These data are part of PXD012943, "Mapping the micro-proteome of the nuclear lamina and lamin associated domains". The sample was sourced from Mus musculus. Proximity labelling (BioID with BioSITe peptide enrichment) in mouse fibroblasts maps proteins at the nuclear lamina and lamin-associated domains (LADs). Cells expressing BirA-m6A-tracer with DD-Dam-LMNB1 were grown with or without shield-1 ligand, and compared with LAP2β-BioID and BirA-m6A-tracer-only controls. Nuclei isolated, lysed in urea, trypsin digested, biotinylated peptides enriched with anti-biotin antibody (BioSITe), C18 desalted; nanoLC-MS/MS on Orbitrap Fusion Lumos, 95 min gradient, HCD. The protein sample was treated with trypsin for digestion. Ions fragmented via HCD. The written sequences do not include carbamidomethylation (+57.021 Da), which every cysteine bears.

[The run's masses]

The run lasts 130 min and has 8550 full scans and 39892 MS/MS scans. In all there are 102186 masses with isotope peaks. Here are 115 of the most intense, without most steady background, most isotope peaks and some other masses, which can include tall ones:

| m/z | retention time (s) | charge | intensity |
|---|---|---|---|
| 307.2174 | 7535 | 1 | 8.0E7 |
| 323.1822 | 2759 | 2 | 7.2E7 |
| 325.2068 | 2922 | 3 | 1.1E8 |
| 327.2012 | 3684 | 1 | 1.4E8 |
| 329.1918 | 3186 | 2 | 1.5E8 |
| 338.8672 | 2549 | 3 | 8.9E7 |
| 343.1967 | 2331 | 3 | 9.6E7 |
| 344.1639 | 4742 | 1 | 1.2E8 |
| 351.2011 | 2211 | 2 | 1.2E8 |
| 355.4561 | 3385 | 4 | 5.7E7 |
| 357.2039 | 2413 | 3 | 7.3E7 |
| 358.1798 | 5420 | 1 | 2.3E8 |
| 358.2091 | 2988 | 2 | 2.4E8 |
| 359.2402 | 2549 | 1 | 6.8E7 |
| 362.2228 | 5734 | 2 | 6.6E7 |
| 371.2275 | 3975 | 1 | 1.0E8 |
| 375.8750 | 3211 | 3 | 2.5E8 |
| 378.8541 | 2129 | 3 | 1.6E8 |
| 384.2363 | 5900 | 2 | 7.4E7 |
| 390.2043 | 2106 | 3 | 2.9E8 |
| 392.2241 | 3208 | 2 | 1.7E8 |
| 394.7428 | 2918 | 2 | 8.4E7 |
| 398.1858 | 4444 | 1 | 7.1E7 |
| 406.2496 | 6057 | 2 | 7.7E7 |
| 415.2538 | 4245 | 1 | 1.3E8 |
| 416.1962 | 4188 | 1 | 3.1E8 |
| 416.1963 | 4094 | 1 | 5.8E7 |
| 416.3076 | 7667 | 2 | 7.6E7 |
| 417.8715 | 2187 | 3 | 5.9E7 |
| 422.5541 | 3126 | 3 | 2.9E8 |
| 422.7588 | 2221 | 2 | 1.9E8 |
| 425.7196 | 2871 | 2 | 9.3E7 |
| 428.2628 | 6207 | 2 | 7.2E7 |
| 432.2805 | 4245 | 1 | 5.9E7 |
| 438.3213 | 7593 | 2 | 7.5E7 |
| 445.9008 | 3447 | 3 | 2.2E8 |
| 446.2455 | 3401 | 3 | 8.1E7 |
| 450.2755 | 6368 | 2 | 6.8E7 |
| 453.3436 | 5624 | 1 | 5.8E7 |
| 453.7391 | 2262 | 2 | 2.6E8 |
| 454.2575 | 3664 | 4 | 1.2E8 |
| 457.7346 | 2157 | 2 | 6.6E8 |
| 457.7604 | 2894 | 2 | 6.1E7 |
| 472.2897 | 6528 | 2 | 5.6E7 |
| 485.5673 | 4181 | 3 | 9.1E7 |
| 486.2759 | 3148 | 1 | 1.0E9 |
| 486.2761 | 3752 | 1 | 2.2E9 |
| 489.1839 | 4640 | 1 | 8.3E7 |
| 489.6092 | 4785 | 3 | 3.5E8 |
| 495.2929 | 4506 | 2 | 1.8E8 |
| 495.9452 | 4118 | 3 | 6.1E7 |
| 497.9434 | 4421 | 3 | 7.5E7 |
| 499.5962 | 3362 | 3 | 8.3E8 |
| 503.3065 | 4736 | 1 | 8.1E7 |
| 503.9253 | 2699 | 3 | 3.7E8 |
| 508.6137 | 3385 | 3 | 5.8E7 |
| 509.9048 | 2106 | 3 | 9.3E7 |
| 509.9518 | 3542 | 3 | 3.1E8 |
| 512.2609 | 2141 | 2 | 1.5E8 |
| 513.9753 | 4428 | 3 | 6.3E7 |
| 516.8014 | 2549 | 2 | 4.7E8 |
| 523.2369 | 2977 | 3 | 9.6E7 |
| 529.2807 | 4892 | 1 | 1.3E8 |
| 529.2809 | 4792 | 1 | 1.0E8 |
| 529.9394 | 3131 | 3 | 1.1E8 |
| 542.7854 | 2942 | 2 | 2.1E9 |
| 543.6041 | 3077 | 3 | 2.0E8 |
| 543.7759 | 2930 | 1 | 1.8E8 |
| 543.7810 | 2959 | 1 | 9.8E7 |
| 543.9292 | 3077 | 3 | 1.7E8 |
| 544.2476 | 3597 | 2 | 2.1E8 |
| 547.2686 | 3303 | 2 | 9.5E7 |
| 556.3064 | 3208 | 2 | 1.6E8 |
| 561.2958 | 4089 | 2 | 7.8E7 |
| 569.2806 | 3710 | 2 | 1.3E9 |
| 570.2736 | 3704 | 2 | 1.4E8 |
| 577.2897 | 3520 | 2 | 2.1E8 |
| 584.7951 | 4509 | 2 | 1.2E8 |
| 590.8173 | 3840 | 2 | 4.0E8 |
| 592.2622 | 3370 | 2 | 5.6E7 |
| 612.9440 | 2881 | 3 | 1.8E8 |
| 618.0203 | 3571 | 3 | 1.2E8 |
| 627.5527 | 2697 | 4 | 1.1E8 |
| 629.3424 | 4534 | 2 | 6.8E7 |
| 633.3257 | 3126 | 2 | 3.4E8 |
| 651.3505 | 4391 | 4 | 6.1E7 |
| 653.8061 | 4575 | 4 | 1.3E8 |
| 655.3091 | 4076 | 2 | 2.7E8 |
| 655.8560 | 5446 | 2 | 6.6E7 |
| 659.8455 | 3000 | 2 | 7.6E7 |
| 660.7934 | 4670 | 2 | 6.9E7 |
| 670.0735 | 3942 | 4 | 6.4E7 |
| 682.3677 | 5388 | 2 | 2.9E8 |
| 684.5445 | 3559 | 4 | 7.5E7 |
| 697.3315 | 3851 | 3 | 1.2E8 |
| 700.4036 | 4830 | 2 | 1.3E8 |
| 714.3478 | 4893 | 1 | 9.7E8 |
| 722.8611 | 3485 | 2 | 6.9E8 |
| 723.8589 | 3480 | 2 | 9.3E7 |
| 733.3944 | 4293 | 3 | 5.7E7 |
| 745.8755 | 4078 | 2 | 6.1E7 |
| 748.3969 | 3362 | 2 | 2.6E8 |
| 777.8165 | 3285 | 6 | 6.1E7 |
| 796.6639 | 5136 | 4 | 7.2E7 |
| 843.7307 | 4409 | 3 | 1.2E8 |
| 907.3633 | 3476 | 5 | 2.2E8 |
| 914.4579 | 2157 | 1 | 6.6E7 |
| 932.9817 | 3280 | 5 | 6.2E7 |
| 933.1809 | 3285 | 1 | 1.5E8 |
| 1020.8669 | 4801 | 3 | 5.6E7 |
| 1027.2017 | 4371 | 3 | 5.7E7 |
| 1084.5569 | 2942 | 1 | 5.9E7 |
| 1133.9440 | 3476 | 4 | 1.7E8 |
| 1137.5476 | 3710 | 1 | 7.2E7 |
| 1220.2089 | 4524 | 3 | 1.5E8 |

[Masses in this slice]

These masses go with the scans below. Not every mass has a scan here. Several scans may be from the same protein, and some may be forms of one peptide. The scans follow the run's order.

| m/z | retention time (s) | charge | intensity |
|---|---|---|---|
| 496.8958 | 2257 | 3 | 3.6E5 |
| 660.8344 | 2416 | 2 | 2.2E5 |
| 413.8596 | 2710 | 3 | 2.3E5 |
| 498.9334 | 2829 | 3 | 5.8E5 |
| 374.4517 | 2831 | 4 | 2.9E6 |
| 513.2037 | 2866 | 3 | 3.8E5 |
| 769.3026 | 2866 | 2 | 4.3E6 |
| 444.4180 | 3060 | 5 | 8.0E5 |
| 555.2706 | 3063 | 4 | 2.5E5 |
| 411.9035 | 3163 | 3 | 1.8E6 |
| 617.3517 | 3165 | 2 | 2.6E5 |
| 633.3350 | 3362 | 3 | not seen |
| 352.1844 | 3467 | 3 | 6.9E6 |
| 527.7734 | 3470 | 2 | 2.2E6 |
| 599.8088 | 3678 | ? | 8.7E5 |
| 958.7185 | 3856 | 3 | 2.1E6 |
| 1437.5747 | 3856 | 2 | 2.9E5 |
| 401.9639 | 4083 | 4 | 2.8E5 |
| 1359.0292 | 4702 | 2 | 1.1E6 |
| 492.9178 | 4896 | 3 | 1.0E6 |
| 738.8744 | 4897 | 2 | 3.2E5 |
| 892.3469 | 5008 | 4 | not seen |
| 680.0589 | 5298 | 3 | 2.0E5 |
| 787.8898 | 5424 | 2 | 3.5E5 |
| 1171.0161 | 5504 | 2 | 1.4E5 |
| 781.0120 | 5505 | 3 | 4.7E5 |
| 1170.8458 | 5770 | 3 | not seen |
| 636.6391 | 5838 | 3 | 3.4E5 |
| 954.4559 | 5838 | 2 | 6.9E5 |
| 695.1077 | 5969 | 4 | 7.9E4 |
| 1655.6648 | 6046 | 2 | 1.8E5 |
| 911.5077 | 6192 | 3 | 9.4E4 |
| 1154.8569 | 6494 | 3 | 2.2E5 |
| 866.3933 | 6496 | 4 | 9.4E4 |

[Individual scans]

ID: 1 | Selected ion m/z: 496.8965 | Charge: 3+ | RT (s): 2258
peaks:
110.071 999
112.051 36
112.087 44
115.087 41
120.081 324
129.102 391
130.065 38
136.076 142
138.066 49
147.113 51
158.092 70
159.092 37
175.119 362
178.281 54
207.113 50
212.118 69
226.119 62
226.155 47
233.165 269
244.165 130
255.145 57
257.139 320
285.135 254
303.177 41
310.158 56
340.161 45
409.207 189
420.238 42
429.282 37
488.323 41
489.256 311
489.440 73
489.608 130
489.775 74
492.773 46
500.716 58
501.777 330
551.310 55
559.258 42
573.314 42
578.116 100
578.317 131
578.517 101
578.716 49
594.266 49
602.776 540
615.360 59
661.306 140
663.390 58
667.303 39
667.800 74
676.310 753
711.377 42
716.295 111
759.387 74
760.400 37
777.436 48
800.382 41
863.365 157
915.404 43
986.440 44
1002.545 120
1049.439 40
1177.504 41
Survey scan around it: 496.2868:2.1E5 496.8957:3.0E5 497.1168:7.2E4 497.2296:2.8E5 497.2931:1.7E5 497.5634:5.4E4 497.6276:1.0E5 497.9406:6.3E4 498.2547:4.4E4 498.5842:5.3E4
Peptide candidates:
1. HFSNADRGDWQR: 0.99
Labelled peaks:
m/z 175.12: y1 +R
m/z 303.18: y2 +Q
m/z 489.26: y3 +W
m/z 661.31: y5 +GD
m/z 409.21: y6++ +R
m/z 559.26: y9++ +NAD
m/z 602.78: y10++ +S
m/z 676.31: y11++ +F
m/z 285.14: b2 +HF
m/z 500.72: b9++
m/z 158.09: y1-NH3
m/z 800.38: y6-NH3
m/z 915.40: y7-NH3
m/z 986.44: y8-NH3
m/z 594.27: y10-NH3++
m/z 667.30: y11-H2O++
m/z 667.80: y11-NH3++
m/z 257.14: a2
m/z 110.07: immonium H
m/z 112.09: immonium R-NH3
m/z 120.08: immonium F
m/z 159.09: immonium W

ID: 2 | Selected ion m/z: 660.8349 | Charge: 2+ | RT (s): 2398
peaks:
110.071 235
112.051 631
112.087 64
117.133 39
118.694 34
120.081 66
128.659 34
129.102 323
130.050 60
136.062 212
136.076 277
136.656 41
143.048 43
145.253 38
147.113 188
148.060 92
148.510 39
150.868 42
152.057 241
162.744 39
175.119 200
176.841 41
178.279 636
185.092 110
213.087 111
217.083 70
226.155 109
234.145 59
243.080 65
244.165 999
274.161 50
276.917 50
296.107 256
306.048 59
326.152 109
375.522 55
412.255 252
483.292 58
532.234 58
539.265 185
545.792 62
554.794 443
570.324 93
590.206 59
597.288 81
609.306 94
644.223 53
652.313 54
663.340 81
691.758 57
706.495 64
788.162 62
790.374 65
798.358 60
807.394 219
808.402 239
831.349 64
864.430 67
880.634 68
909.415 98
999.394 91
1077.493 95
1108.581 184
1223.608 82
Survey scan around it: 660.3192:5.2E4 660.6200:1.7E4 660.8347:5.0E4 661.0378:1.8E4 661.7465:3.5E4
Peptide candidates:
1. PDPSK[Biotin]SAPAPK: 0.70
2. another sequence or form: 0.30
Labelled peaks:
m/z 147.11: y1 +K
m/z 244.17: y2 +P
m/z 412.26: y4 +PA
m/z 483.29: y5 +A
m/z 570.32: y6 +S
m/z 1108.58: y9 +PSK[Biotin]
m/z 554.79: y9++
m/z 1223.61: y10 +D
m/z 213.09: b2 +PD
m/z 909.42: b7
m/z 1077.49: b9 +PA
m/z 129.10: y1-H2O
m/z 226.16: y2-H2O
m/z 545.79: y9-H2O++
m/z 185.09: a2
m/z 539.27: internal PSK[Biotin]

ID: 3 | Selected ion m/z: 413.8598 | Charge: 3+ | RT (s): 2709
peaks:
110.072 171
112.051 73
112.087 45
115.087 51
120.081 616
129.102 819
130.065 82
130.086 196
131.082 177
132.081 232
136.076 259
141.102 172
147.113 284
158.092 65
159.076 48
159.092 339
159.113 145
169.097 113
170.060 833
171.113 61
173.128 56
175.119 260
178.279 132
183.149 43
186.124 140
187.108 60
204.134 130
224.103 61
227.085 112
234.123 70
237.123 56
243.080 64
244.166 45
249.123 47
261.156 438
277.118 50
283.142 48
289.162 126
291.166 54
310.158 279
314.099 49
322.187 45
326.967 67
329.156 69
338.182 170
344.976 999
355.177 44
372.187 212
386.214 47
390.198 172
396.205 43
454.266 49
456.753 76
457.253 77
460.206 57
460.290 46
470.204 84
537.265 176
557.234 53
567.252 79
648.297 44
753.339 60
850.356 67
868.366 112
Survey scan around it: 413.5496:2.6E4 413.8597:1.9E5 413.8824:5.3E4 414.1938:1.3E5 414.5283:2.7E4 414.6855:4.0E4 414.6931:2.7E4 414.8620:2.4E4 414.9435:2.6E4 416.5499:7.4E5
Peptide candidates:
1. WGKDSEFEGGK: 0.99
Labelled peaks:
m/z 147.11: y1 +K
m/z 204.13: y2 +G
m/z 261.16: y3 +G
m/z 131.08: y3++
m/z 390.20: y4 +E
m/z 537.27: y5 +F
m/z 753.34: y7 +SE
m/z 868.37: y8 +D
m/z 129.10: y1-H2O
m/z 130.09: y1-NH3
m/z 186.12: y2-H2O
m/z 187.11: y2-NH3
m/z 372.19: y4-H2O
m/z 648.30: y6-H2O
m/z 355.18: b3-NH3
m/z 470.20: b4-NH3
m/z 557.23: b5-NH3
m/z 460.21: internal KDSE
m/z 120.08: immonium F
m/z 159.09: immonium W

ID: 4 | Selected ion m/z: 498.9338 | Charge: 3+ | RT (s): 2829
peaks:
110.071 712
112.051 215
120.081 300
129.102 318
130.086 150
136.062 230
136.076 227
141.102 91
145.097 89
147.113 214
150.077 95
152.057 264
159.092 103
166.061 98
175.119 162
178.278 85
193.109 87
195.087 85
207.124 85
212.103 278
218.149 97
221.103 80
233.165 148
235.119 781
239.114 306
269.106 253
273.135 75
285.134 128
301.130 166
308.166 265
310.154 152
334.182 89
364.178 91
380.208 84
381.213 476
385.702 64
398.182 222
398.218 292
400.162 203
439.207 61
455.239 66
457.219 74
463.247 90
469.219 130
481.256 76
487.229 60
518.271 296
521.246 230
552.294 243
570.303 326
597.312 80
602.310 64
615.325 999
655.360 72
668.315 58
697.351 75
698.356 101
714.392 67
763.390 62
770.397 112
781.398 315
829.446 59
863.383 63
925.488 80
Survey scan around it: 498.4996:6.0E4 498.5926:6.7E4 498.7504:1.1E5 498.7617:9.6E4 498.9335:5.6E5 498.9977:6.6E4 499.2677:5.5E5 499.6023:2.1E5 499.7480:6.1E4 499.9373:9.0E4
Peptide candidates:
1. LFHTAPNVPHYAK: 0.99
Labelled peaks:
m/z 147.11: y1 +K
m/z 218.15: y2 +A
m/z 381.21: y3 +Y
m/z 518.27: y4 +H
m/z 615.33: y5 +P
m/z 308.17: y5++
m/z 714.39: y6 +V
m/z 925.49: y8 +PN
m/z 463.25: y8++
m/z 398.22: b3 +LFH
m/z 570.30: b5 +TA
m/z 334.18: b6++ +P
m/z 781.40: b7 +N
m/z 129.10: y1-H2O
m/z 130.09: y1-NH3
m/z 380.21: b3-H2O
m/z 481.26: b4-H2O
m/z 552.29: b5-H2O
m/z 763.39: b7-H2O
m/z 233.17: a2
m/z 207.12: internal PH-CO
m/z 212.10: internal PN
m/z 221.10: internal HT-H2O
m/z 235.12: internal PH
m/z 239.11: internal HT
m/z 273.14: internal HY-CO
m/z 285.13: internal FH
m/z 301.13: internal HY
m/z 398.18: internal PHY
m/z 457.22: internal FHTA
m/z 469.22: internal PHYA
m/z 110.07: immonium H
m/z 120.08: immonium F
m/z 136.08: immonium Y

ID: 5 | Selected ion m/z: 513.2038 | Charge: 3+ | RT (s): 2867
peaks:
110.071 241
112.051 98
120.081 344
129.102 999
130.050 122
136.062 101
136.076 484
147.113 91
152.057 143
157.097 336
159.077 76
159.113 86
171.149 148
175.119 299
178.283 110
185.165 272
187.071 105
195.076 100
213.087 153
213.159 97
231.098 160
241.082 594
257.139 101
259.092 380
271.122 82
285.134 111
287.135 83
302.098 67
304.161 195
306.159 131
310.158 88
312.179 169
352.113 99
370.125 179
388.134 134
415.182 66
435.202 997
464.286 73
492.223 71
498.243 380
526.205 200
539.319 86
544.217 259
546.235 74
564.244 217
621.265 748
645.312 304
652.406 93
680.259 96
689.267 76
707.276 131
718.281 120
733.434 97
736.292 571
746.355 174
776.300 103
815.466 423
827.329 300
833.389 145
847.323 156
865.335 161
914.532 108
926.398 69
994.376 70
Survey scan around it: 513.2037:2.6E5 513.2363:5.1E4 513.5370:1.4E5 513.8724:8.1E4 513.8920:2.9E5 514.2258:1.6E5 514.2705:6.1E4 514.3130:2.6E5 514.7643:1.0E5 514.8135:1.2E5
Peptide candidates:
1. GVEEEEEDGEMRE: 0.99
Labelled peaks:
m/z 304.16: y2 +RE
m/z 435.20: y3 +M
m/z 564.24: y4 +E
m/z 621.27: y5 +G
m/z 736.29: y6 +D
m/z 865.34: y7 +E
m/z 994.38: y8 +E
m/z 157.10: b2 +GV
m/z 415.18: b4 +EE
m/z 130.05: y1-H2O
m/z 287.14: y2-NH3
m/z 546.24: y4-H2O
m/z 718.28: y6-H2O
m/z 847.32: y7-H2O
m/z 129.10: a2
m/z 159.08: internal GE-CO
m/z 187.07: internal GE
m/z 231.10: internal EE-CO
m/z 241.08: internal EE-H2O
m/z 259.09: internal EE
m/z 302.10: internal EDG
m/z 370.13: internal EEE-H2O
m/z 388.13: internal EEE
Probable second peptide in the scan: HFDGSYSTFGEHR, charge 3, m/z 513.89; its peaks: y1 175.12, b2 285.13, y2 312.18, y4 498.24, b5 544.22, y5 645.31, b6 707.28, y6 746.36, y7 833.39

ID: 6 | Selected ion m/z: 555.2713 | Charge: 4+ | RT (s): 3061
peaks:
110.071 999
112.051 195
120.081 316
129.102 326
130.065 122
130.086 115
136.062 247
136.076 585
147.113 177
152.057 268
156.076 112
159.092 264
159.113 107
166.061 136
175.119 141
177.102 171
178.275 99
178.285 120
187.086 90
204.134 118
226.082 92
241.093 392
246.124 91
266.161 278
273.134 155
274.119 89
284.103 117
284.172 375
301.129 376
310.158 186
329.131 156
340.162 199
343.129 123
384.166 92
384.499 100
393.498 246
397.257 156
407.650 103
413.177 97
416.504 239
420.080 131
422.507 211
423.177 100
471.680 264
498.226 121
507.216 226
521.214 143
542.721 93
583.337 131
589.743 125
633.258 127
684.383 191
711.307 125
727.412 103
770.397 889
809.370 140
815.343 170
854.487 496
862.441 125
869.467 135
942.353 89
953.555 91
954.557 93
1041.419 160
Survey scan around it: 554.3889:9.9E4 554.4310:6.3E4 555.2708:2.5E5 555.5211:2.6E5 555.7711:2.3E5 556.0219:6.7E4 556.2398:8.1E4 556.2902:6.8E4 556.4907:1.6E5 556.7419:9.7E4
Peptide candidates:
1. YHCSHEAGVHSVGLTWIHK: 0.99
Labelled peaks:
m/z 147.11: y1 +K
m/z 284.17: y2 +H
m/z 397.26: y3 +I
m/z 583.34: y4 +W
m/z 684.38: y5 +T
m/z 854.49: y7 +GL
m/z 953.56: y8 +V
m/z 301.13: b2 +YH
m/z 343.13: b5++ +CSH
m/z 407.65: b6++ +E
m/z 942.35: b8 +AG
m/z 471.68: b8++
m/z 1041.42: b9 +V
m/z 521.21: b9++
m/z 589.74: b10++ +H
m/z 393.50: b10+++
m/z 633.26: b11++ +S
m/z 422.51: b11+++
m/z 711.31: b13++ +VG
m/z 129.10: y1-H2O
m/z 130.09: y1-NH3
m/z 266.16: y2-H2O
m/z 809.37: b15-H2O++
m/z 273.13: a2
m/z 110.07: immonium H
m/z 136.08: immonium Y
m/z 159.09: immonium W
m/z 954.56: y8 iso1

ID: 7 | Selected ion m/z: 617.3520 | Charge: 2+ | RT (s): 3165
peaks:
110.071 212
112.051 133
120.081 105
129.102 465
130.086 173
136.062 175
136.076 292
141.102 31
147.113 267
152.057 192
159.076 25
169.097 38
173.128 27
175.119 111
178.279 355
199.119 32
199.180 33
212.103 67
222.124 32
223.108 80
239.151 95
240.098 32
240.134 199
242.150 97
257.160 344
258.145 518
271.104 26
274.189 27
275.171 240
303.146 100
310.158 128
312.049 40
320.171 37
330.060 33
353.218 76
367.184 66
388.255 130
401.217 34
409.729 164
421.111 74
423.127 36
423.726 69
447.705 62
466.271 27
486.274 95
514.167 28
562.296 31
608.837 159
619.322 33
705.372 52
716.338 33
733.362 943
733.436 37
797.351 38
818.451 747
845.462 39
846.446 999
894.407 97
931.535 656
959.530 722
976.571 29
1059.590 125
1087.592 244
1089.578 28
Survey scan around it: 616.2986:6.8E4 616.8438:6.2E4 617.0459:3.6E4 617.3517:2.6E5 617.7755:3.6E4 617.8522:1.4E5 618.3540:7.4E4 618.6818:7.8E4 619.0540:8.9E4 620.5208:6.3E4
Peptide candidates:
1. YRELGNIIQK: 0.99
Labelled peaks:
m/z 147.11: y1 +K
m/z 275.17: y2 +Q
m/z 388.26: y3 +I
m/z 320.17: b2 +YR
m/z 562.30: b4 +EL
m/z 619.32: b5 +G
m/z 733.36: b6 +N
m/z 367.18: b6++
m/z 846.45: b7 +I
m/z 423.73: b7++
m/z 959.53: b8 +I
m/z 1087.59: b9 +Q
m/z 129.10: y1-H2O
m/z 130.09: y1-NH3
m/z 257.16: y2-H2O
m/z 258.15: y2-NH3
m/z 303.15: b2-NH3
m/z 716.34: b6-NH3
m/z 818.45: a7
m/z 931.54: a8
m/z 1059.59: a9
m/z 608.84: precursor-NH3++
m/z 242.15: internal IQ
m/z 136.08: immonium Y

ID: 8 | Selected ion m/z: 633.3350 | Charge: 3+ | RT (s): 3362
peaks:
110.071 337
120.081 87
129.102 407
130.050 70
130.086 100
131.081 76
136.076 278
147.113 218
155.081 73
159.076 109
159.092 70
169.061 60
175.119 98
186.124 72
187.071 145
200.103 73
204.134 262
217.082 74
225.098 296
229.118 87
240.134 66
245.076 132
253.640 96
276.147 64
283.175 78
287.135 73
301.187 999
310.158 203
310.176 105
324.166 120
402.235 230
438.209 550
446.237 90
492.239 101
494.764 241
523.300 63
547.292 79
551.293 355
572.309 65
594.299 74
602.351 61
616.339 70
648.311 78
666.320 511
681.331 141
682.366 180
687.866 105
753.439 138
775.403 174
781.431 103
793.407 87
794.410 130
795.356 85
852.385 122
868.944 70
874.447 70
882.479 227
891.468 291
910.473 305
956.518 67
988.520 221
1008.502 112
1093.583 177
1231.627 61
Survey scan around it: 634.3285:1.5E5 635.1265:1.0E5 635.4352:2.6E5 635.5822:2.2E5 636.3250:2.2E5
Peptide candidates:
1. LRGPSGGGVEPPLSQYQR: 0.90
Labelled peaks:
m/z 175.12: y1 +R
m/z 594.30: y4 +QYQ
m/z 681.33: y5 +S
m/z 794.41: y6 +L
m/z 891.47: y7 +P
m/z 446.24: y7++
m/z 988.52: y8 +P
m/z 494.76: y8++
m/z 682.37: b8
m/z 781.43: b9 +V
m/z 910.47: b10 +E
m/z 874.45: y7-NH3
m/z 551.29: b6-NH3
m/z 276.15: b6-NH3++
m/z 753.44: a9
m/z 882.48: a10
m/z 136.08: immonium Y

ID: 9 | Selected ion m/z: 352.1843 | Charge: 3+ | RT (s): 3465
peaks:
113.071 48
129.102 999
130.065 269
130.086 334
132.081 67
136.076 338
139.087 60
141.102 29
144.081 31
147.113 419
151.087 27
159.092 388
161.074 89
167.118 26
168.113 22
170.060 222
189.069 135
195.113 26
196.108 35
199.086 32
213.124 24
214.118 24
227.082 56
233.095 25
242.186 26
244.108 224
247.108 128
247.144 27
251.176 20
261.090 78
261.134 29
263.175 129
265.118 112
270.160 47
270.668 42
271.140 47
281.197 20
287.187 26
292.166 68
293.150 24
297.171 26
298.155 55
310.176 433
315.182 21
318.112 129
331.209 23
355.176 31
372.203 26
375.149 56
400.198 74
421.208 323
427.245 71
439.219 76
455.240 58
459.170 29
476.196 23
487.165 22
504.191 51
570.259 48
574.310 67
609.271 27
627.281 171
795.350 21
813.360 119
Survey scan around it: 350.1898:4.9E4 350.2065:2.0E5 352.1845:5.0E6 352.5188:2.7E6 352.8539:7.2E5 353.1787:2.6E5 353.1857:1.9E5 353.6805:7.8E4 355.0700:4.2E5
Peptide candidates:
1. LKWGMEYK: 0.99
Labelled peaks:
m/z 147.11: y1 +K
m/z 310.18: y2 +Y
m/z 439.22: y3 +E
m/z 570.26: y4 +M
m/z 627.28: y5 +G
m/z 813.36: y6 +W
m/z 242.19: b2 +LK
m/z 129.10: y1-H2O
m/z 130.09: y1-NH3
m/z 292.17: y2-H2O
m/z 293.15: y2-NH3
m/z 421.21: y3-H2O
m/z 609.27: y5-H2O
m/z 795.35: y6-H2O
m/z 161.07: internal GM-CO
m/z 189.07: internal GM
m/z 233.10: internal ME-CO
m/z 244.11: internal WG
m/z 261.09: internal ME
m/z 287.19: internal KW-CO
m/z 315.18: internal KW
m/z 318.11: internal GME
m/z 372.20: internal KWG
m/z 375.15: internal WGM
m/z 504.19: internal WGME
m/z 136.08: immonium Y
m/z 159.09: immonium W

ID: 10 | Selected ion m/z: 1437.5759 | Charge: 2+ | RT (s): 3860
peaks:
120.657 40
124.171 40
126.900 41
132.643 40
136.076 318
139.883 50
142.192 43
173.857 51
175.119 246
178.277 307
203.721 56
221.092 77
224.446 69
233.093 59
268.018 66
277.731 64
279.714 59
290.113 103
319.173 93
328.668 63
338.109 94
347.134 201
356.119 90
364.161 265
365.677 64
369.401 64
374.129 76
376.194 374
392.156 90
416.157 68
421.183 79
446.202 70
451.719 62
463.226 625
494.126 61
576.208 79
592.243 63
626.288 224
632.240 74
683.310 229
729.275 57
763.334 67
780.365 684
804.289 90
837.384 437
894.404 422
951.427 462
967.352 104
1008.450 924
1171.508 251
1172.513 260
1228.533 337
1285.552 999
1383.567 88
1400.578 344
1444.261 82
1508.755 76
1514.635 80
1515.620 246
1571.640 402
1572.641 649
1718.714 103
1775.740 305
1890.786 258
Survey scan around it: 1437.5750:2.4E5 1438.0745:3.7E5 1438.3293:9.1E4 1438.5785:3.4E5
Peptide candidates:
1. GGGGYGGSGDGYNGFGNDGGYGGGGPGYSGGSR: 0.99
Labelled peaks:
m/z 175.12: y1 +R
m/z 319.17: y3 +GS
m/z 376.19: y4 +G
m/z 463.23: y5 +S
m/z 626.29: y6 +Y
m/z 683.31: y7 +G
m/z 780.37: y8 +P
m/z 837.38: y9 +G
m/z 894.40: y10 +G
m/z 951.43: y11 +G
m/z 1008.45: y12 +G
m/z 1171.51: y13 +Y
m/z 1228.53: y14 +G
m/z 1285.55: y15 +G
m/z 1400.58: y16 +D
m/z 1514.64: y17 +N
m/z 1571.64: y18 +G
m/z 1718.71: y19 +F
m/z 1775.74: y20 +G
m/z 392.16: b5
m/z 446.20: y5-NH3
m/z 763.33: y8-NH3
m/z 1383.57: y16-NH3
m/z 632.24: b9-H2O
m/z 804.29: b11-H2O
m/z 967.35: b12-H2O
m/z 364.16: a5
m/z 221.09: internal GY
m/z 136.08: immonium Y
m/z 1172.51: y13 iso1
m/z 1572.64: y18 iso1

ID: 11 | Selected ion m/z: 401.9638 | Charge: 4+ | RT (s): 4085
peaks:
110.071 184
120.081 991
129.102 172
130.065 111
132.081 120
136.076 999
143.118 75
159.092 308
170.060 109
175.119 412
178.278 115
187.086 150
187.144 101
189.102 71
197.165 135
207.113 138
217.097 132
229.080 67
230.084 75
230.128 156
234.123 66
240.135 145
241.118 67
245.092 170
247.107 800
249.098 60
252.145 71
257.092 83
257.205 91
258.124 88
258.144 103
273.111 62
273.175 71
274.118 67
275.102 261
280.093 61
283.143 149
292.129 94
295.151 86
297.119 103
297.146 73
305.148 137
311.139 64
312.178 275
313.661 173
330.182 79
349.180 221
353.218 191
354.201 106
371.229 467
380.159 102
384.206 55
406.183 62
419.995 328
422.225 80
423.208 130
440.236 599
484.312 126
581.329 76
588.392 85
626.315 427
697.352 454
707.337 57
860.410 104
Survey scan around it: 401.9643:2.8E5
Peptide candidates:
1. KELLNFYAWQHR: 0.99
Labelled peaks:
m/z 175.12: y1 +R
m/z 312.18: y2 +H
m/z 440.24: y3 +Q
m/z 626.32: y4 +W
m/z 313.66: y4++
m/z 697.35: y5 +A
m/z 349.18: y5++
m/z 860.41: y6 +Y
m/z 258.14: b2 +KE
m/z 371.23: b3 +L
m/z 484.31: b4 +L
m/z 295.15: y2-NH3
m/z 422.23: y3-H2O
m/z 423.21: y3-NH3
m/z 305.15: y4-NH3++
m/z 240.14: b2-H2O
m/z 241.12: b2-NH3
m/z 353.22: b3-H2O
m/z 354.20: b3-NH3
m/z 581.33: b5-NH3
m/z 230.13: internal AW-CO
m/z 258.12: internal AW
m/z 283.14: internal FY-CO
m/z 311.14: internal FY
m/z 110.07: immonium H
m/z 120.08: immonium F
m/z 136.08: immonium Y
m/z 159.09: immonium W

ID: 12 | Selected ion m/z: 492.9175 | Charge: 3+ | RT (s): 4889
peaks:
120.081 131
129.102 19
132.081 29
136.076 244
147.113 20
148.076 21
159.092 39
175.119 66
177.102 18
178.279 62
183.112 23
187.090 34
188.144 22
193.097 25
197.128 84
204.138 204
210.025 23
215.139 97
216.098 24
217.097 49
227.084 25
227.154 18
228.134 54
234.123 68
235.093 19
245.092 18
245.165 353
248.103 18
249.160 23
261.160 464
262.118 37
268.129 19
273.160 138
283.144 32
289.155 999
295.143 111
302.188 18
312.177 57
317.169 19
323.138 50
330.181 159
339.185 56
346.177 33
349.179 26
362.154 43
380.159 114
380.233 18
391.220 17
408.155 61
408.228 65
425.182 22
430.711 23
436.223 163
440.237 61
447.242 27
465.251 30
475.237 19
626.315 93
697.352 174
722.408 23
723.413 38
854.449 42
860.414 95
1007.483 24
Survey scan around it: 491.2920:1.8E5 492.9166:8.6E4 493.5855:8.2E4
Against scan 11, this peptide measures about 128.10 Da lighter. Shared peaks include that scan's y1, y2, y3, y4, y5, y5++ and y6.
Peptide candidates:
1. ELLNFYAWQHR: 0.99
Labelled peaks:
m/z 175.12: y1 +R
m/z 312.18: y2 +H
m/z 440.24: y3 +Q
m/z 626.32: y4 +W
m/z 697.35: y5 +A
m/z 349.18: y5++
m/z 860.41: y6 +Y
m/z 430.71: y6++
m/z 1007.48: y7 +F
m/z 215.14: a2
m/z 425.18: internal NFY
m/z 120.08: immonium F
m/z 136.08: immonium Y
m/z 159.09: immonium W

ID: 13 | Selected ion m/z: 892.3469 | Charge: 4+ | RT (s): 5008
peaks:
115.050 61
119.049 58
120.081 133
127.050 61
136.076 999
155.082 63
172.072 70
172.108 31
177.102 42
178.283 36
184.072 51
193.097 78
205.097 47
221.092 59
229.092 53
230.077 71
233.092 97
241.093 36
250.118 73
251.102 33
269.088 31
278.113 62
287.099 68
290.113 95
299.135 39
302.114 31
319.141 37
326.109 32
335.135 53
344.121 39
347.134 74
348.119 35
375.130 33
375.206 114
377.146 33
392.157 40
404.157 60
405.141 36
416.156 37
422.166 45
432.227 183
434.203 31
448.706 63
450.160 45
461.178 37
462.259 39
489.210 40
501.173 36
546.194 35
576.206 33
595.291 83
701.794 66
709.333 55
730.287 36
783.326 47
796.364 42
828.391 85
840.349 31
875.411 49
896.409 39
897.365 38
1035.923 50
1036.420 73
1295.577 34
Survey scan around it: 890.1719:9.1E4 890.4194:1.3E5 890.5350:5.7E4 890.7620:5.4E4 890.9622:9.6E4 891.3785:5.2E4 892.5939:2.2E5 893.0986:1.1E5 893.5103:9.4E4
Peptide candidates:
1. GGDGYDGGYGGFDDYGGYNNYGYGNDGFDDRMR: 0.90
Labelled peaks:
m/z 462.26: y3 +RMR
m/z 896.41: y7
m/z 448.71: y7++
m/z 701.79: y12++
m/z 783.33: y13++ +Y
m/z 840.35: y14++ +N
m/z 897.37: y15++ +N
m/z 1035.92: y18++ +GGY
m/z 115.05: b2 +GG
m/z 230.08: b3 +D
m/z 287.10: b4 +G
m/z 450.16: b5 +Y
m/z 269.09: b4-H2O
m/z 422.17: a5
m/z 172.07: internal GN
m/z 177.10: internal GF-CO
m/z 193.10: internal GY-CO
m/z 205.10: internal GF
m/z 221.09: internal GY
m/z 229.09: internal NN
m/z 250.12: internal YN-CO
m/z 278.11: internal YN
m/z 335.14: internal GYN
m/z 344.12: internal GNDG
m/z 377.15: internal GGFD
m/z 392.16: internal YNN
m/z 120.08: immonium F
m/z 136.08: immonium Y
m/z 1036.42: y18++ iso1

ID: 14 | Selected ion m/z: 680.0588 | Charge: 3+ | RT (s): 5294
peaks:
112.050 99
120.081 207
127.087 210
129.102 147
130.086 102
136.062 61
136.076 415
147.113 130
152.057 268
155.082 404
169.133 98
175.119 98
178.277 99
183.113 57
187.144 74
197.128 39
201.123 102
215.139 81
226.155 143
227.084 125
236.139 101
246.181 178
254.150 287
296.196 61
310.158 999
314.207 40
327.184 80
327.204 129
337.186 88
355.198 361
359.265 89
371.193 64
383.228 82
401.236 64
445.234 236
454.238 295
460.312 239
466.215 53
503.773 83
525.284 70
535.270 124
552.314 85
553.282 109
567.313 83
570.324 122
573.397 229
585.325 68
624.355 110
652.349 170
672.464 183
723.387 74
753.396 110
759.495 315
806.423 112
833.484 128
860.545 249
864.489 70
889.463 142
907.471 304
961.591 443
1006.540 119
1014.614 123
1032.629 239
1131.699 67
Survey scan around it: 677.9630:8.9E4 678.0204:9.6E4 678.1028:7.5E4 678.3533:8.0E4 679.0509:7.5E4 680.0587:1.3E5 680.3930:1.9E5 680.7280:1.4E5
Peptide candidates:
1. GPVTPTK[Biotin]VATTSVITIVK: 0.90
Labelled peaks:
m/z 147.11: y1 +K
m/z 246.18: y2 +V
m/z 359.27: y3 +I
m/z 460.31: y4 +T
m/z 573.40: y5 +I
m/z 672.46: y6 +V
m/z 759.50: y7 +S
m/z 860.55: y8 +T
m/z 961.59: y9 +T
m/z 1032.63: y10 +A
m/z 1131.70: y11 +V
m/z 155.08: b2 +GP
m/z 254.15: b3 +V
m/z 355.20: b4 +T
m/z 907.47: b7 +PTK[Biotin]
m/z 454.24: b7++
m/z 1006.54: b8 +V
m/z 503.77: b8++
m/z 129.10: y1-H2O
m/z 130.09: y1-NH3
m/z 1014.61: y10-H2O
m/z 833.48: y14-H2O++
m/z 236.14: b3-H2O
m/z 337.19: b4-H2O
m/z 889.46: b7-H2O
m/z 445.23: b7-H2O++
m/z 127.09: a2
m/z 226.16: a3
m/z 327.20: a4
m/z 169.13: internal PV-CO
m/z 183.11: internal VT-H2O
m/z 187.14: internal IT-CO
m/z 197.13: internal PV
m/z 201.12: internal VT
m/z 215.14: internal IT
m/z 296.20: internal VIT-H2O
m/z 314.21: internal VIT
m/z 401.24: internal TSVI
m/z 525.28: internal K[Biotin]VA
m/z 535.27: internal PTK[Biotin]-H2O
m/z 553.28: internal PTK[Biotin]
m/z 652.35: internal PTK[Biotin]V
m/z 723.39: internal PTK[Biotin]VA

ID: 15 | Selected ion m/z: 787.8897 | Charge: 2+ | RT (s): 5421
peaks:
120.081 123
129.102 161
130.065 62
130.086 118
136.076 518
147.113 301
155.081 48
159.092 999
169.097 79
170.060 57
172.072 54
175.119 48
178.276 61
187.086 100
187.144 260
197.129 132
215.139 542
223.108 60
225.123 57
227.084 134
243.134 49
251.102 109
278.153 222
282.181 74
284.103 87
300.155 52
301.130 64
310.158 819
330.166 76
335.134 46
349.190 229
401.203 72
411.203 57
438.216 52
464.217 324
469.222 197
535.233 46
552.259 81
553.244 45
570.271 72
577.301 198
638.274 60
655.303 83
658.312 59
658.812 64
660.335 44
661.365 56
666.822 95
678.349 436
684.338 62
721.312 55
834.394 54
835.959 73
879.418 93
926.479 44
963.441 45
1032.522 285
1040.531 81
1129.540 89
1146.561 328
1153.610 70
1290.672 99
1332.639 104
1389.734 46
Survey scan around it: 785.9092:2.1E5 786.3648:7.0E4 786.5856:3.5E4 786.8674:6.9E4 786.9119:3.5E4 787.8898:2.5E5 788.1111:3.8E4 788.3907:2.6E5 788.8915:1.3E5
Peptide candidates:
1. ELWNK[Biotin]TIDAMK: 0.90
Labelled peaks:
m/z 147.11: y1 +K
m/z 278.15: y2 +M
m/z 349.19: y3 +A
m/z 464.22: y4 +D
m/z 577.30: y5 +I
m/z 678.35: y6 +T
m/z 1032.52: y7 +K[Biotin]
m/z 1146.56: y8 +N
m/z 1332.64: y9 +W
m/z 666.82: y9++
m/z 243.13: b2 +EL
m/z 129.10: y1-H2O
m/z 130.09: y1-NH3
m/z 660.34: y6-H2O
m/z 1129.54: y8-NH3
m/z 658.31: y9-NH3++
m/z 225.12: b2-H2O
m/z 411.20: b3-H2O
m/z 879.42: b5-H2O
m/z 215.14: a2
m/z 300.16: internal IDA
m/z 301.13: internal WN
m/z 330.17: internal TID
m/z 401.20: internal TIDA
m/z 469.22: internal NK[Biotin]
m/z 552.26: internal NK[Biotin]T-H2O
m/z 570.27: internal NK[Biotin]T
m/z 655.30: internal WNK[Biotin]
m/z 684.34: internal K[Biotin]TID
m/z 159.09: immonium W
m/z 658.81: y9-NH3++ iso1

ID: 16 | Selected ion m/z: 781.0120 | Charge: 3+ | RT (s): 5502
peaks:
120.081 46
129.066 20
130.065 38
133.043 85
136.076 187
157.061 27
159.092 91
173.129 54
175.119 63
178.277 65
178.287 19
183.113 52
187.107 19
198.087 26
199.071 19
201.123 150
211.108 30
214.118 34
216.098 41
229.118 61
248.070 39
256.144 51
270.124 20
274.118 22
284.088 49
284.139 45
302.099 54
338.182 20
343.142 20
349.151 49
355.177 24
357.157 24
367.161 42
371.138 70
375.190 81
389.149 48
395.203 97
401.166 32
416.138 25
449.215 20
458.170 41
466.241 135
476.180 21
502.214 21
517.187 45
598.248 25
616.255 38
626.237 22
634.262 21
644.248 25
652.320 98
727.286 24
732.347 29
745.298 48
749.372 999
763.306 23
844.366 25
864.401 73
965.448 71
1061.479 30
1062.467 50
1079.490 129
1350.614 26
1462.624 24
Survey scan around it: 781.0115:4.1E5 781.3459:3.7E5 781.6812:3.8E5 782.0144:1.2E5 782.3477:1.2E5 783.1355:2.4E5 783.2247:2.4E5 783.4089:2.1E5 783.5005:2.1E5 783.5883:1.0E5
Peptide candidates:
1. EVCSWTVEGDVNTDPWAGYR: 0.99
Labelled peaks:
m/z 175.12: y1 +R
m/z 338.18: y2 +Y
m/z 395.20: y3 +G
m/z 466.24: y4 +A
m/z 652.32: y5 +W
m/z 749.37: y6 +P
m/z 375.19: y6++
m/z 864.40: y7 +D
m/z 965.45: y8 +T
m/z 1079.49: y9 +N
m/z 1350.61: y12 +GDV
m/z 229.12: b2 +EV
m/z 389.15: b3 +C
m/z 476.18: b4 +S
m/z 763.31: b6 +WT
m/z 449.22: y4-NH3
m/z 732.35: y6-NH3
m/z 1061.48: y9-H2O
m/z 1062.47: y9-NH3
m/z 1462.62: y13-NH3
m/z 211.11: b2-H2O
m/z 371.14: b3-H2O
m/z 458.17: b4-H2O
m/z 644.25: b5-H2O
m/z 745.30: b6-H2O
m/z 844.37: b7-H2O
m/z 201.12: a2
m/z 129.07: internal AG
m/z 198.09: internal NT-H2O
m/z 214.12: internal VN
m/z 216.10: internal NT
m/z 248.07: internal CS
m/z 256.14: internal PW-CO
m/z 274.12: internal SW
m/z 284.09: internal EGD-H2O
m/z 284.14: internal PW
m/z 302.10: internal EGD
m/z 355.18: internal PWA
m/z 401.17: internal VEGD
m/z 133.04: immonium C(cam)
m/z 136.08: immonium Y
m/z 159.09: immonium W

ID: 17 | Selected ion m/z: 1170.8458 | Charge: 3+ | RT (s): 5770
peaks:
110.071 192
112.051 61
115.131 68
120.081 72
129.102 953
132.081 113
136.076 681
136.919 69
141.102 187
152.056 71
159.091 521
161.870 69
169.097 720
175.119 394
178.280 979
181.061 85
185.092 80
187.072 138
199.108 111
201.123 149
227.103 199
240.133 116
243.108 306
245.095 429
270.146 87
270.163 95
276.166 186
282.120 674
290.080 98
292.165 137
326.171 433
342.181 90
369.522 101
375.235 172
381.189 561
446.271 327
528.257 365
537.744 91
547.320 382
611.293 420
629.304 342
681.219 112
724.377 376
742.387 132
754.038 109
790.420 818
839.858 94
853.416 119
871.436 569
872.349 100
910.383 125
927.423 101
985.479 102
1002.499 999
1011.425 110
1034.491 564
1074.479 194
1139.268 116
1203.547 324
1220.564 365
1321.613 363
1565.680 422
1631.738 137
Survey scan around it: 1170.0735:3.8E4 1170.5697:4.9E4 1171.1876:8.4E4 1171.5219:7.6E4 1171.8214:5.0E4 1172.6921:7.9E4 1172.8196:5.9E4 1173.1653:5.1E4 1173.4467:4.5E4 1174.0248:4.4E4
Peptide candidates:
1. SGHVFTIEPM[Oxidation]ICEGGWQDETW[Dioxidation]PDGWTAVTR: 0.85
2. another sequence or form: 0.15
Labelled peaks:
m/z 175.12: y1 +R
m/z 276.17: y2 +T
m/z 375.24: y3 +V
m/z 446.27: y4 +A
m/z 547.32: y5 +T
m/z 790.42: y7 +GW
m/z 1002.50: y9 +PD
m/z 1220.56: y10 +W[Dioxidation]
m/z 1321.61: y11 +T
m/z 1565.68: y13 +DE
m/z 282.12: b3 +SGH
m/z 381.19: b4 +V
m/z 528.26: b5 +F
m/z 629.30: b6 +T
m/z 742.39: b7 +I
m/z 871.44: b8 +E
m/z 985.48: y9-NH3
m/z 1203.55: y10-NH3
m/z 611.29: b6-H2O
m/z 724.38: b7-H2O
m/z 853.42: b8-H2O
m/z 187.07: internal EG
m/z 199.11: internal EP-CO
m/z 201.12: internal VT
m/z 227.10: internal EP
m/z 245.10: internal PM[Oxidation]
m/z 290.08: internal CE
m/z 110.07: immonium H
m/z 120.08: immonium F
m/z 159.09: immonium W

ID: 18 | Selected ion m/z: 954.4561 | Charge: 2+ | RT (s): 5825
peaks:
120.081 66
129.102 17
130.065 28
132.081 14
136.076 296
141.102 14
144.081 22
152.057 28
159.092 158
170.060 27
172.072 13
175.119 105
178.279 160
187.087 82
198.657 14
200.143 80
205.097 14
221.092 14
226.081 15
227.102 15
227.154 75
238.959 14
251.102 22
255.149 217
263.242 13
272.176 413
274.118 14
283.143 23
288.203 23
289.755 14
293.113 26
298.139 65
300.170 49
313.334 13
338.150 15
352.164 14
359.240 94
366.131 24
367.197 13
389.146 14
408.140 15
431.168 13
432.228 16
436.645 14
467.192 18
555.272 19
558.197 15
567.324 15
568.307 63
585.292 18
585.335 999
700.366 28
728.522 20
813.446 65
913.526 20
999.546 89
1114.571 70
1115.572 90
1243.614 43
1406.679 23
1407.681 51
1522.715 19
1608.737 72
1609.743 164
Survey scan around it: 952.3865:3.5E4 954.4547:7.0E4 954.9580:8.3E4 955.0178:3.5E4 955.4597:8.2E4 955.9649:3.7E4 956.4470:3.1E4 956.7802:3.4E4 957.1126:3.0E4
Peptide candidates:
1. WISDYEDSVLDPEALR: 0.99
Labelled peaks:
m/z 175.12: y1 +R
m/z 288.20: y2 +L
m/z 359.24: y3 +A
m/z 585.34: y5 +PE
m/z 700.37: y6 +D
m/z 813.45: y7 +L
m/z 999.55: y9 +SV
m/z 1114.57: y10 +D
m/z 1243.61: y11 +E
m/z 1406.68: y12 +Y
m/z 1608.74: y14 +SD
m/z 300.17: b2 +WI
m/z 567.32: y5-H2O
m/z 568.31: y5-NH3
m/z 272.18: a2
m/z 227.10: internal PE
m/z 293.11: internal YE
m/z 298.14: internal PEA
m/z 366.13: internal SDY
m/z 408.14: internal DYE
m/z 136.08: immonium Y
m/z 159.09: immonium W
m/z 1115.57: y10 iso1

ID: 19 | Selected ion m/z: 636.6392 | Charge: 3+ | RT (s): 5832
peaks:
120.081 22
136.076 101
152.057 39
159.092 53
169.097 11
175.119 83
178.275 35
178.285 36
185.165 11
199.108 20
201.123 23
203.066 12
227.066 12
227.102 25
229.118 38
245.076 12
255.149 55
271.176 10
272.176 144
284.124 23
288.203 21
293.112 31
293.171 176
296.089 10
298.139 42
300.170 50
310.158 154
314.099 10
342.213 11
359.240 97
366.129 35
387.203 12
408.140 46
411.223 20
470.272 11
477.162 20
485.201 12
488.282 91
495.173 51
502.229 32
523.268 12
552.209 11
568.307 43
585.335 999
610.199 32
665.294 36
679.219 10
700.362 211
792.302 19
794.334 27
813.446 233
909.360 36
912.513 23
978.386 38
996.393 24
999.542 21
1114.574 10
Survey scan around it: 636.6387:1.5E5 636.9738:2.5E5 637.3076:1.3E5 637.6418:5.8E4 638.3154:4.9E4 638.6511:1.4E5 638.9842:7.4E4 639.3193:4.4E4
Same neutral mass as scan 18, at another charge and at about the same time. Shared peaks include scan 18's y1, y2, y3, y5, y6, y7, y9 and y10.
Peptide candidates:
1. WISDYEDSVLDPEALR: 0.99
Labelled peaks:
m/z 175.12: y1 +R
m/z 288.20: y2 +L
m/z 359.24: y3 +A
m/z 488.28: y4 +E
m/z 585.34: y5 +P
m/z 293.17: y5++
m/z 700.36: y6 +D
m/z 813.45: y7 +L
m/z 912.51: y8 +V
m/z 999.54: y9 +S
m/z 1114.57: y10 +D
m/z 300.17: b2 +WI
m/z 387.20: b3 +S
m/z 502.23: b4 +D
m/z 665.29: b5 +Y
m/z 794.33: b6 +E
m/z 909.36: b7 +D
m/z 996.39: b8 +S
m/z 271.18: y2-NH3
m/z 342.21: y3-NH3
m/z 470.27: y4-H2O
m/z 568.31: y5-NH3
m/z 978.39: b8-H2O
m/z 272.18: a2
m/z 199.11: internal PE-CO
m/z 201.12: internal IS
m/z 203.07: internal SD
m/z 227.07: internal ED-H2O
m/z 227.10: internal PE
m/z 229.12: internal LD
m/z 245.08: internal ED
m/z 293.11: internal YE
m/z 298.14: internal PEA
m/z 366.13: internal SDY
m/z 408.14: internal DYE
m/z 411.22: internal PEAL
m/z 495.17: internal SDYE
m/z 136.08: immonium Y
m/z 159.09: immonium W

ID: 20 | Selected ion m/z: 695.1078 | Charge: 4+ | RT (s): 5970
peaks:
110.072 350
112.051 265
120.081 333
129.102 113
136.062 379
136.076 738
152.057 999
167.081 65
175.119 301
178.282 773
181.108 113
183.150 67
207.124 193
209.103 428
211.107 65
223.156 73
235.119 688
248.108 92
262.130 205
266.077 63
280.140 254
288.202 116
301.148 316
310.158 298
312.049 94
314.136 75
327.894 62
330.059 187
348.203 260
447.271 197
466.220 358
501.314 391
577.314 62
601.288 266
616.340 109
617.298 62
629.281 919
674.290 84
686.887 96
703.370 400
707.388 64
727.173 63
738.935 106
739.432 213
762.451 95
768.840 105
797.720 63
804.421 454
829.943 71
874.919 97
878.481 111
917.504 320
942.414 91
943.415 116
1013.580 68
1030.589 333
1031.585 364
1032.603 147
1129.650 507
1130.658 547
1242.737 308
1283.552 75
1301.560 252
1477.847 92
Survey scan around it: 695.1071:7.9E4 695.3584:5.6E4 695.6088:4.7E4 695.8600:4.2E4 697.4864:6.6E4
Peptide candidates:
1. HAAWYPSEMLDPHIVLLTSDNVIR: 0.99
Labelled peaks:
m/z 175.12: y1 +R
m/z 288.20: y2 +I
m/z 501.31: y4 +NV
m/z 616.34: y5 +D
m/z 703.37: y6 +S
m/z 804.42: y7 +T
m/z 917.50: y8 +L
m/z 1030.59: y9 +L
m/z 1129.65: y10 +V
m/z 1242.74: y11 +I
m/z 738.94: y13++ +PH
m/z 209.10: b2 +HA
m/z 280.14: b3 +A
m/z 466.22: b4 +W
m/z 629.28: b5 +Y
m/z 942.41: b8 +PSE
m/z 1301.56: b11 +MLD
m/z 797.72: b21+++
m/z 262.13: b3-H2O
m/z 1283.55: b11-H2O
m/z 181.11: a2
m/z 601.29: a5
m/z 207.12: internal PH-CO
m/z 235.12: internal PH
m/z 314.14: internal PSE
m/z 348.20: internal PHI
m/z 447.27: internal PHIV
m/z 110.07: immonium H
m/z 136.08: immonium Y
m/z 1031.59: y9 iso1
m/z 1130.66: y10 iso1

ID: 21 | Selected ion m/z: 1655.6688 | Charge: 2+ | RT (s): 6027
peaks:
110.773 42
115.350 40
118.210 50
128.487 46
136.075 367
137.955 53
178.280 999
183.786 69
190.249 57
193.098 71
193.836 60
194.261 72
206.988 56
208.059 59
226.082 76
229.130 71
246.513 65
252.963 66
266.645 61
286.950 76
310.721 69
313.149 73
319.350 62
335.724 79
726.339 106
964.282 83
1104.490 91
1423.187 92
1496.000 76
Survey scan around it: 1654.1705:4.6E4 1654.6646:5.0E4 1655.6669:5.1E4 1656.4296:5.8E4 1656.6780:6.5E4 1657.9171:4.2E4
Peptide candidates: unknown

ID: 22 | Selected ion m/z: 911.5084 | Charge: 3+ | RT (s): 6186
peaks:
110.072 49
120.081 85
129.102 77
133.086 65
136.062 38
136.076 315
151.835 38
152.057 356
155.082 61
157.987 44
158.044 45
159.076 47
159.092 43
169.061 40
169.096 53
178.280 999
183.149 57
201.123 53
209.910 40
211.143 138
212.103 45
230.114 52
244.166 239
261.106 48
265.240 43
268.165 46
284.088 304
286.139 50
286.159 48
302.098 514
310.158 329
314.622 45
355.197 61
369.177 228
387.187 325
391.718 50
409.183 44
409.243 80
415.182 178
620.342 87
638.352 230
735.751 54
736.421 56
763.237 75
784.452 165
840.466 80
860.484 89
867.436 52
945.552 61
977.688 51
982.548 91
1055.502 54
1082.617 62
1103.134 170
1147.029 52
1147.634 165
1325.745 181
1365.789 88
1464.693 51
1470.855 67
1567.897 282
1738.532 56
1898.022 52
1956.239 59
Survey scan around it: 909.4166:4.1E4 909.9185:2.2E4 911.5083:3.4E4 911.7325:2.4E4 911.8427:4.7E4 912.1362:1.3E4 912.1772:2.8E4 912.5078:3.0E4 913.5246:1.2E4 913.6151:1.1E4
Peptide candidates:
1. EGDIIPPLTGATPPLIGHLK[Biotin]LEPK: 0.40
2. another sequence or form: 0.60
Labelled peaks:
m/z 244.17: y2 +PK
m/z 840.47: y5 +K[Biotin]LE
m/z 1147.63: y8 +GHL
m/z 1470.86: y11 +PLI
m/z 1567.90: y12 +P
m/z 784.45: y12++
m/z 1898.02: y16
m/z 1103.13: y19++ +PPL
m/z 302.10: b3 +EGD
m/z 415.18: b4 +I
m/z 129.10: y1-H2O
m/z 355.20: y3-H2O
m/z 169.06: b2-H2O
m/z 284.09: b3-H2O
m/z 159.08: a2
m/z 387.19: a4
m/z 212.10: internal TGA-H2O
m/z 230.11: internal TGA
m/z 286.14: internal GDI
m/z 409.24: internal PPLT
m/z 110.07: immonium H

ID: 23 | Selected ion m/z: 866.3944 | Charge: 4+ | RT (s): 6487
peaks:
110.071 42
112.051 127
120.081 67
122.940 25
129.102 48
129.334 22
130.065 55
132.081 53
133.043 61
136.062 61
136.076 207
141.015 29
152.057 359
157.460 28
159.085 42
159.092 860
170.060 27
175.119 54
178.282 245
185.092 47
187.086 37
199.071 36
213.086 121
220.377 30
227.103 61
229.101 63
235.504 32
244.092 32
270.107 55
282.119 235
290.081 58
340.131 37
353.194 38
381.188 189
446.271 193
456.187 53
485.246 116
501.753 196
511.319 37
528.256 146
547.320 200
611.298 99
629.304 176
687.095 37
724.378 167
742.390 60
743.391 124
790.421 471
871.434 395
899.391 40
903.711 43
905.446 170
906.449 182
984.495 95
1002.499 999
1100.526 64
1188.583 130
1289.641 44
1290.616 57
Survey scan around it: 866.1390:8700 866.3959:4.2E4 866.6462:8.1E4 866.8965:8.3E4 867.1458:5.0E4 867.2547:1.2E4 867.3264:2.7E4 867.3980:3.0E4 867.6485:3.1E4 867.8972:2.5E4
Against scan 17, the neutral mass is about 47.97 Da lighter. Recurring here: that scan's b6, b7, b8, y1, y4, y5, y7 and y9.
Peptide candidates:
1. SGHVFTIEPMICEGGWQDETWPDGWTAVTR: 0.90
Labelled peaks:
m/z 175.12: y1 +R
m/z 446.27: y4 +AVT
m/z 547.32: y5 +T
m/z 790.42: y7 +GW
m/z 905.45: y8 +D
m/z 1002.50: y9 +P
m/z 501.75: y9++
m/z 1188.58: y10 +W
m/z 282.12: b3 +SGH
m/z 381.19: b4 +V
m/z 528.26: b5 +F
m/z 629.30: b6 +T
m/z 742.39: b7 +I
m/z 871.43: b8 +E
m/z 984.50: y9-H2O
m/z 611.30: b6-H2O
m/z 724.38: b7-H2O
m/z 353.19: a4
m/z 185.09: internal PD-CO
m/z 213.09: internal PD
m/z 227.10: internal EP
m/z 229.10: internal PM
m/z 244.09: internal QD
m/z 270.11: internal PDG
m/z 290.08: internal CE
m/z 456.19: internal WPDG
m/z 110.07: immonium H
m/z 120.08: immonium F
m/z 133.04: immonium C(cam)
m/z 159.09: immonium W
m/z 906.45: y8 iso1

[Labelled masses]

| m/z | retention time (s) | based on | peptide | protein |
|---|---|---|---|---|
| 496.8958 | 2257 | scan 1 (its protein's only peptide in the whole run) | HFSNADRGDWQR | Chd2 (rests on one peptide) |
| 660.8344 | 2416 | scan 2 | PDPSK[Biotin]SAPAPK (uncertain) | H2bc26, if the peptide is right |
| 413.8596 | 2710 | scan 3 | WGKDSEFEGGK | Nup88 |
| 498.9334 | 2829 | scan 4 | LFHTAPNVPHYAK | Metap1 |
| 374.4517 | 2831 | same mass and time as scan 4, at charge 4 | LFHTAPNVPHYAK | Metap1 |
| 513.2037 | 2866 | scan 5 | GVEEEEEDGEMRE | Snrpf |
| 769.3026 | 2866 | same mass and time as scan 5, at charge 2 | GVEEEEEDGEMRE | Snrpf |
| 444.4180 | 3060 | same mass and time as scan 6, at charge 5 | YHCSHEAGVHSVGLTWIHK | Nup88 |
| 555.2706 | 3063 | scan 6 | YHCSHEAGVHSVGLTWIHK | Nup88 |
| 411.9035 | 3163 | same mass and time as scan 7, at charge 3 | YRELGNIIQK | Metap1 |
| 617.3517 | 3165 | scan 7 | YRELGNIIQK | Metap1 |
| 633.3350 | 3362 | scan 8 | LRGPSGGGVEPPLSQYQR | Nup88 |
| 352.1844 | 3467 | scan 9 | LKWGMEYK | Snrpf |
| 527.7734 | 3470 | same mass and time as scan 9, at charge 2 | LKWGMEYK | Snrpf |
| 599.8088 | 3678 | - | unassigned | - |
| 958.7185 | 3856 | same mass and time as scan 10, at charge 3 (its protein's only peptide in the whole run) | GGGGYGGSGDGYNGFGNDGGYGGGGPGYSGGSR | HnRNP A1 (P70370) (rests on one peptide) |
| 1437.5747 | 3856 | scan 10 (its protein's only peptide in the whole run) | GGGGYGGSGDGYNGFGNDGGYGGGGPGYSGGSR | HnRNP A1 (P70370) (rests on one peptide) |
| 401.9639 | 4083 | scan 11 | KELLNFYAWQHR | Rrp7a |
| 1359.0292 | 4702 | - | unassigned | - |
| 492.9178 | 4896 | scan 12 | ELLNFYAWQHR | Rrp7a |
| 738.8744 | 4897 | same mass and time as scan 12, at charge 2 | ELLNFYAWQHR | Rrp7a |
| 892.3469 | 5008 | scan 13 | GGDGYDGGYGGFDDYGGYNNYGYGNDGFDDRMR | Hnrnph3 |
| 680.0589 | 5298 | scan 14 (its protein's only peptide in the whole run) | GPVTPTK[Biotin]VATTSVITIVK | Mafk (rests on one peptide) |
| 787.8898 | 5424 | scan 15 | ELWNK[Biotin]TIDAMK | Rsl24d1 |
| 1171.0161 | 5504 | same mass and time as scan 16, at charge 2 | EVCSWTVEGDVNTDPWAGYR | Metap1 |
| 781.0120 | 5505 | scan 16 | EVCSWTVEGDVNTDPWAGYR | Metap1 |
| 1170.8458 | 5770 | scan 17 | SGHVFTIEPM[Oxidation]ICEGGWQDETW[Dioxidation]PDGWTAVTR | Metap1 |
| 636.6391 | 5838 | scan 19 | WISDYEDSVLDPEALR | Rrp7a |
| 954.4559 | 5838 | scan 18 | WISDYEDSVLDPEALR | Rrp7a |
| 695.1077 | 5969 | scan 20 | HAAWYPSEMLDPHIVLLTSDNVIR | Nup88 |
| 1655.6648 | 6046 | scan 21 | unassigned | - |
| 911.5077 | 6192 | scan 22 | EGDIIPPLTGATPPLIGHLK[Biotin]LEPK (only a guess) | Tp53bp1, if the peptide is right |
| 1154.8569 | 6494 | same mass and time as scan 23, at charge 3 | SGHVFTIEPMICEGGWQDETWPDGWTAVTR | Metap1 |
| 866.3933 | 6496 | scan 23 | SGHVFTIEPMICEGGWQDETWPDGWTAVTR | Metap1 |

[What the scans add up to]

- Scans 3, 6, 8 and 20: 4 peptides of Nuclear pore complex protein Nup88 (Nup88, Q8CEC0). These scans cover residues 85-102, 142-152, 177-200 and 406-424 of its 753 residues.
- Scans 4, 7, 16, 17 and 23: 4 peptides of Methionine aminopeptidase 1 (Metap1, Q8BP48). These scans cover residues 63-82, 269-278, 299-311 and 320-349 of its 386 residues.
- Scans 5 and 9: 2 peptides of Small nuclear ribonucleoprotein F (Snrpf, P62307). These scans cover residues 23-30 and 74-86 of its 86 residues.
- Scans 11, 12, 18 and 19: 3 peptides of Ribosomal RNA-processing protein 7 homolog A (Rrp7a, Q9D1C9). These scans cover residues 155-170 and 236-247 of its 280 residues.